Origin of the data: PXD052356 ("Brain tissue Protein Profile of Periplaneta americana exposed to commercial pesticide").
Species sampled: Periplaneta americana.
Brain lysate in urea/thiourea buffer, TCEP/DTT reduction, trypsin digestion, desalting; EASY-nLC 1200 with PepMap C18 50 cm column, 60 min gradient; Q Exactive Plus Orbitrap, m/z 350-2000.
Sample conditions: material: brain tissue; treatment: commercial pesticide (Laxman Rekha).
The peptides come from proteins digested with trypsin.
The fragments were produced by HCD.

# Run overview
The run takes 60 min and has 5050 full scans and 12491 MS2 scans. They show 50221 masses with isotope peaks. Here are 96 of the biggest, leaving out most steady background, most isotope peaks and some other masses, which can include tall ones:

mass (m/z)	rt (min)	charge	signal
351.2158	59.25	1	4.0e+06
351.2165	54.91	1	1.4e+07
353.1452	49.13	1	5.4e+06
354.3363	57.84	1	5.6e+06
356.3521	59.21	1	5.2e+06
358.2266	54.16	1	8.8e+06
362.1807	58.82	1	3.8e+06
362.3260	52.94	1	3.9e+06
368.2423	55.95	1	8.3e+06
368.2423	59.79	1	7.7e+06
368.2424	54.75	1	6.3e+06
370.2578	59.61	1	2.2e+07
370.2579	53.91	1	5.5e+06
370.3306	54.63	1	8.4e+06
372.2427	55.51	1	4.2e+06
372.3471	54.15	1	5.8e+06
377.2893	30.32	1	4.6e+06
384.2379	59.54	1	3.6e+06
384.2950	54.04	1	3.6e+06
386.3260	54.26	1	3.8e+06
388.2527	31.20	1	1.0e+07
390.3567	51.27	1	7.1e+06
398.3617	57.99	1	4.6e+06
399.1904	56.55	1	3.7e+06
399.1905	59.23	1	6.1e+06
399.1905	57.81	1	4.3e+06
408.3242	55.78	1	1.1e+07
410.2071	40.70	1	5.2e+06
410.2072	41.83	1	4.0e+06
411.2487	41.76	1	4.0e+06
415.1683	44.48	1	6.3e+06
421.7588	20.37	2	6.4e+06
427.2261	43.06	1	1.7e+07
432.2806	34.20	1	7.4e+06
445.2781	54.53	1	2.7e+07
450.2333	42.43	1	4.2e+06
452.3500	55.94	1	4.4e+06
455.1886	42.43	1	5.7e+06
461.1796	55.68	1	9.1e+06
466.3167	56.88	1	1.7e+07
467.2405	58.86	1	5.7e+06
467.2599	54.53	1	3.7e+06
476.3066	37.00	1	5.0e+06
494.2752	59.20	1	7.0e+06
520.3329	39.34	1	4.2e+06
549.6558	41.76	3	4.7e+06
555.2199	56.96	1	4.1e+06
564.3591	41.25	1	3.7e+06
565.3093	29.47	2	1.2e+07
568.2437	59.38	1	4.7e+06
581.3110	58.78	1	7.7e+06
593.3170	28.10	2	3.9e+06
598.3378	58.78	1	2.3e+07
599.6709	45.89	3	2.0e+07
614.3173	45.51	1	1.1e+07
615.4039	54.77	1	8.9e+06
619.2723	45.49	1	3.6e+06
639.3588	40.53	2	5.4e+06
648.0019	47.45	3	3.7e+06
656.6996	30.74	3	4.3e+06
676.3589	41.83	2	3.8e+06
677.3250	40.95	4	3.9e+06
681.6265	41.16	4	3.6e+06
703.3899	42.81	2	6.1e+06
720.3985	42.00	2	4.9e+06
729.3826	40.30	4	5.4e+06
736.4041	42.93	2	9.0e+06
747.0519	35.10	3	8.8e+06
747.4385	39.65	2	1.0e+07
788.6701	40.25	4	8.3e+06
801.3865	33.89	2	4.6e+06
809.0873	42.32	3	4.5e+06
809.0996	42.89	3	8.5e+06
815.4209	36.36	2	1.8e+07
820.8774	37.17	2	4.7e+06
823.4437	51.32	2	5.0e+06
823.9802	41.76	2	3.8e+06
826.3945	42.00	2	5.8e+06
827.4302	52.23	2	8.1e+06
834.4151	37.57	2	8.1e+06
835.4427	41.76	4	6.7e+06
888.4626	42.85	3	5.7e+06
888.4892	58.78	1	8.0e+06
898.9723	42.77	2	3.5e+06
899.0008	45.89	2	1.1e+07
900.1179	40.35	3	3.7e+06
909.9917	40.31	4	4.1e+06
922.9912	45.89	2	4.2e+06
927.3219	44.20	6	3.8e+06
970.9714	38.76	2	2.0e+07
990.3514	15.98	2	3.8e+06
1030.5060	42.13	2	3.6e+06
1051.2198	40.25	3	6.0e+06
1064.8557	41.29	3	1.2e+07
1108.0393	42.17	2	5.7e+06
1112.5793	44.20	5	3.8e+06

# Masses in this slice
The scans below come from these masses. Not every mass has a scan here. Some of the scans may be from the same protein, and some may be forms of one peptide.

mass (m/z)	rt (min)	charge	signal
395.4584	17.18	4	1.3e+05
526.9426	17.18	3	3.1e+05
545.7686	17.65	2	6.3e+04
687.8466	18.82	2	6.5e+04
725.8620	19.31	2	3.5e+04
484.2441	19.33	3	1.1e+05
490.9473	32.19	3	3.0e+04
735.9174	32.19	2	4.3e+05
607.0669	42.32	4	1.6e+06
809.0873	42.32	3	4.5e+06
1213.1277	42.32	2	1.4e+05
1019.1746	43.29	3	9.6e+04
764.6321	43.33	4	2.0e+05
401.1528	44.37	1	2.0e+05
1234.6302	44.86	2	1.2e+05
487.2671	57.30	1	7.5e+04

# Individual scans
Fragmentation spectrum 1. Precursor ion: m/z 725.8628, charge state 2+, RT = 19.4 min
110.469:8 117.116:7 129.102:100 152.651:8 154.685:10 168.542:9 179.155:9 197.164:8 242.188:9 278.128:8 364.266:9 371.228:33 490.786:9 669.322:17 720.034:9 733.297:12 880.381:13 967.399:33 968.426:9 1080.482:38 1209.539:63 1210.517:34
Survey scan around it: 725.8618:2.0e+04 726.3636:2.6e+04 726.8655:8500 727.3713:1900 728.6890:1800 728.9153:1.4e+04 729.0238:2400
Fragment ions:
m/z 733.297: y6
m/z 880.381: y7
m/z 967.399: y8
m/z 1080.482: y9
m/z 1209.539: y10
m/z 669.322: y11²⁺
m/z 242.188: b2
m/z 371.228: b3
Proposed peptide: IKELSFQGEEDR 0.99

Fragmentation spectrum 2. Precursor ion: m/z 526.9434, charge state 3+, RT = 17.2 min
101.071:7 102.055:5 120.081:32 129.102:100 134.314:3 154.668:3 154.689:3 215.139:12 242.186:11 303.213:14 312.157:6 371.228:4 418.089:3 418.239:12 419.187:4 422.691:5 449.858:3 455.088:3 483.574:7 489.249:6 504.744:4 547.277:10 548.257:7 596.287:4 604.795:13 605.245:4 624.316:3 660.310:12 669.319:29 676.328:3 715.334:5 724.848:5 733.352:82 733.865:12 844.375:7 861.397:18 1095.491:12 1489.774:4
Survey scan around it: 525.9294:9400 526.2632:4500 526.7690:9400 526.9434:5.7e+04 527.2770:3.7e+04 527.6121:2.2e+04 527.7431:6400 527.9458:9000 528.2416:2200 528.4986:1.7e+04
Compared with scan 1, this peptide measures about 128.10 Da heavier. Recurring here: that scan's b2 and b3. Shifted by that mass: scan 1's y6 to 861.397 (y7 here), y8 to 1095.491 (y9 here).
Fragment ions:
m/z 303.213: y2
m/z 418.239: y3
m/z 547.277: y4
m/z 676.328: y5
m/z 733.352: y6
m/z 861.397: y7
m/z 504.744: y8²⁺
m/z 1095.491: y9
m/z 548.257: y9²⁺
m/z 604.795: y10²⁺
m/z 669.319: y11²⁺
m/z 489.249: y12³⁺
m/z 242.186: b2
m/z 371.228: b3
m/z 129.102: y1-H2O
m/z 715.334: y6-H2O
m/z 844.375: y7-NH3
m/z 422.691: y7-NH3²⁺
m/z 596.287: y10-NH3²⁺
m/z 660.310: y11-H2O²⁺
m/z 724.848: y12-NH3²⁺
m/z 101.071: imm Q
m/z 102.055: imm E
m/z 120.081: imm F
Proposed peptide: IKELSFQGEEDRK 0.99

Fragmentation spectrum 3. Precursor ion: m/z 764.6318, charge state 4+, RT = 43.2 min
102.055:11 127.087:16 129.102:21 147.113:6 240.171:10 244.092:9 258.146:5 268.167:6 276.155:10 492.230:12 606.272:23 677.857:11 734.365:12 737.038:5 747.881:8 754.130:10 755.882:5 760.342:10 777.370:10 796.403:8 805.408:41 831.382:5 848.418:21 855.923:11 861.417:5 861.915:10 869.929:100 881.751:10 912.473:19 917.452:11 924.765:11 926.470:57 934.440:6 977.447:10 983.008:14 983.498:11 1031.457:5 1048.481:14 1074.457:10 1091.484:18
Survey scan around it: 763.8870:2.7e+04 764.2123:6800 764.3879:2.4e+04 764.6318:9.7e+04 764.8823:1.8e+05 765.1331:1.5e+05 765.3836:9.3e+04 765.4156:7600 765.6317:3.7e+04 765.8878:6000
Fragment ions:
m/z 147.113: y1
m/z 276.155: y2
m/z 492.230: y4
m/z 606.272: y5
m/z 777.370: y6
m/z 848.418: y7
m/z 977.447: y8
m/z 1091.484: y9
m/z 747.881: b13²⁺
m/z 805.408: b14²⁺
m/z 869.929: b15²⁺
m/z 926.470: b16²⁺
m/z 983.008: b17²⁺
m/z 129.102: y1-H2O
m/z 258.146: y2-H2O
m/z 760.342: y6-NH3
m/z 831.382: y7-NH3
m/z 1074.457: y9-NH3
m/z 912.473: b8-NH3
m/z 796.403: b14-H2O²⁺
m/z 861.417: b15-NH3²⁺
m/z 917.452: b16-H2O²⁺
m/z 244.092: internal NE
m/z 102.055: imm E
m/z 861.915: b15-NH3²⁺ isotope
Proposed peptide: KLESELQTLHSDLDELLNEAK[Carbamyl]NSEEK 0.40

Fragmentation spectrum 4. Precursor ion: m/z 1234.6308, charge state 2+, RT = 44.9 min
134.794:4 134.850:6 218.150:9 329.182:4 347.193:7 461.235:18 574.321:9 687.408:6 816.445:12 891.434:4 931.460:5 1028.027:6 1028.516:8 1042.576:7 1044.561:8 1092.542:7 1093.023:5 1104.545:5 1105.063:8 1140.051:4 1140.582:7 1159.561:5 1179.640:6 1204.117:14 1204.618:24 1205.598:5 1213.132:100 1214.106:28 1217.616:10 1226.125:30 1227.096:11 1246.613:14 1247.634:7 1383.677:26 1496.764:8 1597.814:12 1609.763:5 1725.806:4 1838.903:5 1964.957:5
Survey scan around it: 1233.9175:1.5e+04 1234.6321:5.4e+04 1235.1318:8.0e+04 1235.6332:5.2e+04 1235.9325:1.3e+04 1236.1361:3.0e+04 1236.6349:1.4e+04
Fragment ions:
m/z 218.150: y2
m/z 347.193: y3
m/z 461.235: y4
m/z 574.321: y5
m/z 687.408: y6
m/z 816.445: y7
m/z 931.460: y8
m/z 1044.561: y9
m/z 1246.613: y11
m/z 1383.677: y12
m/z 1496.764: y13
m/z 1597.814: y14
m/z 1028.027: y18²⁺
m/z 1092.542: y19²⁺
m/z 891.434: b15²⁺
m/z 329.182: y3-H2O
m/z 1140.582: y20-NH3²⁺
m/z 1204.618: b10-H2O
m/z 1226.125: precursor-NH3²⁺
Proposed peptide: K[Carbamyl]LESELQTLHSDLDELLNEAK 0.65 / [Carbamyl]-KLESELQTLHSDLDELLNEAK 0.25
The doubt is over which residue is modified.

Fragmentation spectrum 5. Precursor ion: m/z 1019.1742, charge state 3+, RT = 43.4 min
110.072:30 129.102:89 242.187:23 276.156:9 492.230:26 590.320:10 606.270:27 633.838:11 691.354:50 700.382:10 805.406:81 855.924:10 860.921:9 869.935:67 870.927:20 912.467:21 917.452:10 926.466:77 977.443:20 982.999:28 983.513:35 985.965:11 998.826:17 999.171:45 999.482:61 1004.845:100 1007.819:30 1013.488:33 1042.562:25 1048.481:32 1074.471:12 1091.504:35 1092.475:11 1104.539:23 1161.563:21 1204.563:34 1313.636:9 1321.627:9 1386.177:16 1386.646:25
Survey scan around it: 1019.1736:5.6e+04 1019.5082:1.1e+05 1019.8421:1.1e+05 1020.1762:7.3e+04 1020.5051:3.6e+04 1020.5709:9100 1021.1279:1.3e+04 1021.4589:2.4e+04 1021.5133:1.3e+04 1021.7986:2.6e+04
Fragment ions:
m/z 276.156: y2
m/z 492.230: y4
m/z 606.270: y5
m/z 977.443: y8
m/z 1091.504: y9
m/z 1204.563: y10
m/z 242.187: b2
m/z 700.382: b6
m/z 1042.562: b9
m/z 590.320: b10²⁺
m/z 633.838: b11²⁺
m/z 691.354: b12²⁺
m/z 805.406: b14²⁺
m/z 869.935: b15²⁺
m/z 926.466: b16²⁺
m/z 982.999: b17²⁺
m/z 1104.539: b19²⁺
m/z 129.102: y1-H2O
m/z 1074.471: y9-NH3
m/z 912.467: b8-NH3
m/z 860.921: b15-H2O²⁺
m/z 917.452: b16-H2O²⁺
m/z 1013.488: precursor-NH3³⁺
m/z 110.072: imm H
Proposed peptide: KLESELQTLHSDLDELLNEAK[Carbamyl]NSEEK 0.90

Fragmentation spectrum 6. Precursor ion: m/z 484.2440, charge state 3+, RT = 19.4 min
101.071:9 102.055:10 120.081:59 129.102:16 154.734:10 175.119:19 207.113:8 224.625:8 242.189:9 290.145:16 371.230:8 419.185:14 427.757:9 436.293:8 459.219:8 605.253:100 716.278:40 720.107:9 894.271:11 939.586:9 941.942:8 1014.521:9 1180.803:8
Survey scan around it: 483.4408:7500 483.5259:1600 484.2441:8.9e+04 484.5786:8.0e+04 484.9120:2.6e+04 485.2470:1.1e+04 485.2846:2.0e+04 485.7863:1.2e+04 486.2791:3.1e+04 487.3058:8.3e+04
Relative to scan 2, the neutral mass is about 128.10 Da lighter. The peaks in common include scan 2's b2 and b3. Shifted by that mass: that scan's y2 to 175.119 (y1 here), y3 to 290.145 (y2 here), y4 to 419.185 (y3 here), y6 to 605.253 (y5 here).
Fragment ions:
m/z 175.119: y1
m/z 290.145: y2
m/z 419.185: y3
m/z 605.253: y5
m/z 242.189: b2
m/z 371.230: b3
m/z 716.278: y6-NH3
m/z 1014.521: b9-H2O
m/z 101.071: imm Q
m/z 102.055: imm E
m/z 120.081: imm F
Proposed peptide: IKELSFQGEEDR 0.99

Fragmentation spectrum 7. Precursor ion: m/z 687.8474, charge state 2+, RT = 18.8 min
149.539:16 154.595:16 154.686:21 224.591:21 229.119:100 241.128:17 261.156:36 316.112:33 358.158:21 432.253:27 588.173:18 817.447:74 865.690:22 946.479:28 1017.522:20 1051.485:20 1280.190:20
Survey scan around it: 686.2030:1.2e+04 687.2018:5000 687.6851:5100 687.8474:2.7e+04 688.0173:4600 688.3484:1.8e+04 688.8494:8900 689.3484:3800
Fragment ions:
m/z 261.156: y3
m/z 432.253: y4
m/z 817.447: y8
m/z 946.479: y9
m/z 1017.522: y10
m/z 229.119: b2
m/z 358.158: b3
m/z 316.112: internal DEA
Proposed peptide: LDEAESNALK[Carbamyl]GGK 0.90

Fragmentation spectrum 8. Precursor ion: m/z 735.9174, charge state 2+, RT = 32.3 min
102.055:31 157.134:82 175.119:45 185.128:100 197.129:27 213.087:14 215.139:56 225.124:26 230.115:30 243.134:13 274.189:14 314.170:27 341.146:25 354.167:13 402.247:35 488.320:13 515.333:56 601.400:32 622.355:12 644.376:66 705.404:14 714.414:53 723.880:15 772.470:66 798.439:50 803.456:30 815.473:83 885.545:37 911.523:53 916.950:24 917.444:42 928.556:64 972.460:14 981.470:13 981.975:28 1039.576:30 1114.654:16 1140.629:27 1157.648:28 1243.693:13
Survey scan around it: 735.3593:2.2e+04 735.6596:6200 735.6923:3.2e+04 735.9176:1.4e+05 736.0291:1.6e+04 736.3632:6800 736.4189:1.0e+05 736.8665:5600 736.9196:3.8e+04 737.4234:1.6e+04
Fragment ions:
m/z 175.119: y1
m/z 274.189: y2
m/z 402.247: y3
m/z 515.333: y4
m/z 644.376: y5
m/z 815.473: y6
m/z 928.556: y7
m/z 1157.648: y9
m/z 185.128: b2
m/z 314.170: b3
m/z 798.439: y6-NH3
m/z 911.523: y7-NH3
m/z 1039.576: y8-NH3
m/z 1140.629: y9-NH3
m/z 157.134: a2
m/z 215.139: internal LE-CO
m/z 225.124: internal LE-H2O
m/z 230.115: internal TQ
m/z 243.134: internal LE
m/z 102.055: imm E
Proposed peptide: ALETQIK[Carbamyl]ELQVR 0.90

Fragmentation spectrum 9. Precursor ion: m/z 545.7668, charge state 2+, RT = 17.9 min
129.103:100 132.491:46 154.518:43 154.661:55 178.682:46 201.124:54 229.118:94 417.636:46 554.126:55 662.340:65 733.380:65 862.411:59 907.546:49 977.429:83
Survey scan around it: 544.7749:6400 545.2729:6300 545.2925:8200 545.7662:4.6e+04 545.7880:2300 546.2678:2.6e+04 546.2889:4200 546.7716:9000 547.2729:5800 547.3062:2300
Fragment ions:
m/z 662.340: y6
m/z 733.380: y7
m/z 862.411: y8
m/z 977.429: y9
m/z 229.118: b2
m/z 129.103: y1-H2O
m/z 201.124: a2
Proposed peptide: LDEAESN[Deamidated]ALK 0.80

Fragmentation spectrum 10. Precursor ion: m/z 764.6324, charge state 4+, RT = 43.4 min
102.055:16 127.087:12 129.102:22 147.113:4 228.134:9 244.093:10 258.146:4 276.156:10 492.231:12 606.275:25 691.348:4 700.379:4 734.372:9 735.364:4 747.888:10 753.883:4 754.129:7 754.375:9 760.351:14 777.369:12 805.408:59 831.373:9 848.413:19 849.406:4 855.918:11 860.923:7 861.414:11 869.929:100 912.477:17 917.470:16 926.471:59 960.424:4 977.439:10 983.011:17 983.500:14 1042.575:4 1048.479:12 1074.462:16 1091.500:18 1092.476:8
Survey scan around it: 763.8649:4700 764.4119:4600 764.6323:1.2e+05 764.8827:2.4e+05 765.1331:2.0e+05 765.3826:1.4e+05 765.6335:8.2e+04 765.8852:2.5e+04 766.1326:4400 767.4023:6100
Same neutral mass as scan 5, at another charge and at about the same time. The peaks in common include that scan's b15²⁺, b16²⁺, b17²⁺, y2, y4, y5, y8 and y9.
Fragment ions:
m/z 147.113: y1
m/z 276.156: y2
m/z 492.231: y4
m/z 606.275: y5
m/z 777.369: y6
m/z 848.413: y7
m/z 977.439: y8
m/z 1091.500: y9
m/z 700.379: b6
m/z 1042.575: b9
m/z 691.348: b12²⁺
m/z 747.888: b13²⁺
m/z 805.408: b14²⁺
m/z 869.929: b15²⁺
m/z 926.471: b16²⁺
m/z 983.011: b17²⁺
m/z 129.102: y1-H2O
m/z 258.146: y2-H2O
m/z 760.351: y6-NH3
m/z 831.373: y7-NH3
m/z 960.424: y8-NH3
m/z 1074.462: y9-NH3
m/z 912.477: b8-NH3
m/z 860.923: b15-H2O²⁺
m/z 861.414: b15-NH3²⁺
m/z 917.470: b16-H2O²⁺
m/z 228.134: internal LN
m/z 244.093: internal NE
m/z 102.055: imm E
Proposed peptide: KLESELQTLHSDLDELLNEAK[Carbamyl]NSEEK 0.90

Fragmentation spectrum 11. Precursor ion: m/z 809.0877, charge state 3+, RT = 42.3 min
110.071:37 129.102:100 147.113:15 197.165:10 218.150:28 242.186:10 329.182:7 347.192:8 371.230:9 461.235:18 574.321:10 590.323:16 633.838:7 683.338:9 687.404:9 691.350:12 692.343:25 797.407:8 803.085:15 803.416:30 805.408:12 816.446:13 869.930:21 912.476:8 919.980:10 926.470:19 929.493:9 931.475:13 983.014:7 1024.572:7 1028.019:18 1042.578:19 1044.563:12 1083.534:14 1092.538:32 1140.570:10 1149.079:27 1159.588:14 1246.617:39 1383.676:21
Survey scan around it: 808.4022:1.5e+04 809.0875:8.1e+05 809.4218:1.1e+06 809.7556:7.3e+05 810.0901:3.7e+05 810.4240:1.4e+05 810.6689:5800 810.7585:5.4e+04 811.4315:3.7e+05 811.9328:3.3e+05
Against scan 10, the neutral mass is about 630.26 Da lighter. Recurring here: that scan's b9, b12²⁺, b14²⁺, b15²⁺, b16²⁺, b17²⁺ and y1. Moved by the same mass: scan 10's y7 to 218.150 (y2 here), y9 to 461.235 (y4 here).
Fragment ions:
m/z 147.113: y1
m/z 218.150: y2
m/z 347.192: y3
m/z 461.235: y4
m/z 574.321: y5
m/z 687.404: y6
m/z 816.446: y7
m/z 931.475: y8
m/z 1044.563: y9
m/z 1159.588: y10
m/z 1246.617: y11
m/z 1383.676: y12
m/z 692.343: y12²⁺
m/z 919.980: y16²⁺
m/z 1028.019: y18²⁺
m/z 1092.538: y19²⁺
m/z 1149.079: y20²⁺
m/z 242.186: b2
m/z 371.230: b3
m/z 929.493: b8
m/z 1042.578: b9
m/z 590.323: b10²⁺
m/z 633.838: b11²⁺
m/z 691.350: b12²⁺
m/z 805.408: b14²⁺
m/z 869.930: b15²⁺
m/z 926.470: b16²⁺
m/z 983.014: b17²⁺
m/z 129.102: y1-H2O
m/z 329.182: y3-H2O
m/z 683.338: y12-H2O²⁺
m/z 1083.534: y19-H2O²⁺
m/z 1140.570: y20-NH3²⁺
m/z 912.476: b8-NH3
m/z 1024.572: b9-H2O
m/z 803.085: precursor-H2O³⁺
m/z 803.416: precursor-NH3³⁺
m/z 110.071: imm H
Proposed peptide: KLESELQTLHSDLDELLNEAK 0.99

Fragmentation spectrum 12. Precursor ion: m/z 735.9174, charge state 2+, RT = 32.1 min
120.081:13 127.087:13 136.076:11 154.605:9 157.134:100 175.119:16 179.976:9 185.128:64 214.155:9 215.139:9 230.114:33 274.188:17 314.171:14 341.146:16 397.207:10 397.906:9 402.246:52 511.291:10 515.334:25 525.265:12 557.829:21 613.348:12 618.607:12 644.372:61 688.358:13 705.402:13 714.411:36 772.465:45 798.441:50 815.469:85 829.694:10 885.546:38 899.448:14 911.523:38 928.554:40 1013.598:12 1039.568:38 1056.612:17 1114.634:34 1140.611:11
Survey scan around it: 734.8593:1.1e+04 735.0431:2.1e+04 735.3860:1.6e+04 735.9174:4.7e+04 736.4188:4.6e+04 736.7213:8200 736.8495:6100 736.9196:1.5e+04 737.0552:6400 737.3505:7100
Same precursor as scan 8 and at about the same time. Shared peaks include scan 8's b3, y1, y2, y3, y4, y5, y6 and y7.
Fragment ions:
m/z 175.119: y1
m/z 274.188: y2
m/z 402.246: y3
m/z 515.334: y4
m/z 644.372: y5
m/z 815.469: y6
m/z 928.554: y7
m/z 1056.612: y8
m/z 185.128: b2
m/z 314.171: b3
m/z 798.441: y6-NH3
m/z 911.523: y7-NH3
m/z 397.207: b4-H2O
m/z 525.265: b5-H2O
m/z 157.134: a2
m/z 230.114: internal TQ
Proposed peptide: ALETQIK[Carbamyl]ELQVR 0.90

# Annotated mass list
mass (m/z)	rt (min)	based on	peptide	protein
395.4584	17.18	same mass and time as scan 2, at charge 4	IKELSFQGEEDRK	Myosin heavy chain, muscle (A0ABQ8SHU0)
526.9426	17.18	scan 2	IKELSFQGEEDRK	Myosin heavy chain, muscle (A0ABQ8SHU0)
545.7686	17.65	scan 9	LDEAESN[Deamidated]ALK (uncertain)	Myosin heavy chain, muscle (A0ABQ8SHU0), if the peptide is right
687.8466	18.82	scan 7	LDEAESNALK[Carbamyl]GGK	Myosin heavy chain, muscle (A0ABQ8SHU0)
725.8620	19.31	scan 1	IKELSFQGEEDR	Myosin heavy chain, muscle (A0ABQ8SHU0)
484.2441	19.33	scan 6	IKELSFQGEEDR	Myosin heavy chain, muscle (A0ABQ8SHU0)
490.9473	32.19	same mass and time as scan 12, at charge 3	ALETQIK[Carbamyl]ELQVR	Myosin heavy chain, muscle (A0ABQ8SHU0)
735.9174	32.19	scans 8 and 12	ALETQIK[Carbamyl]ELQVR	Myosin heavy chain, muscle (A0ABQ8SHU0)
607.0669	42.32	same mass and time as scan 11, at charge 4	KLESELQTLHSDLDELLNEAK	Myosin heavy chain, muscle (A0ABQ8SHU0)
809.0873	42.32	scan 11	KLESELQTLHSDLDELLNEAK	Myosin heavy chain, muscle (A0ABQ8SHU0)
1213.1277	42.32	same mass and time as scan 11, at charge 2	KLESELQTLHSDLDELLNEAK	Myosin heavy chain, muscle (A0ABQ8SHU0)
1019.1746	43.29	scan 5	KLESELQTLHSDLDELLNEAK[Carbamyl]NSEEK	Myosin heavy chain, muscle (A0ABQ8SHU0)
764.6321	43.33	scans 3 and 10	KLESELQTLHSDLDELLNEAK[Carbamyl]NSEEK	Myosin heavy chain, muscle (A0ABQ8SHU0)
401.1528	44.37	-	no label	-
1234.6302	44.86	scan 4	K[Carbamyl]LESELQTLHSDLDELLNEAK (site uncertain)	Myosin heavy chain, muscle (A0ABQ8SHU0)
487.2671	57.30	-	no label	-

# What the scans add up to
- Scans 1, 2, 4, 5, 6, 7, 8, 10, 11 and 12: 6 peptides of Myosin heavy chain, muscle (ANN_16030, A0ABQ8SHU0). These scans cover residues 2413-2438, 2469-2493 and 2531-2543 of its 2648 residues. Scans 3 and 9 may belong here too.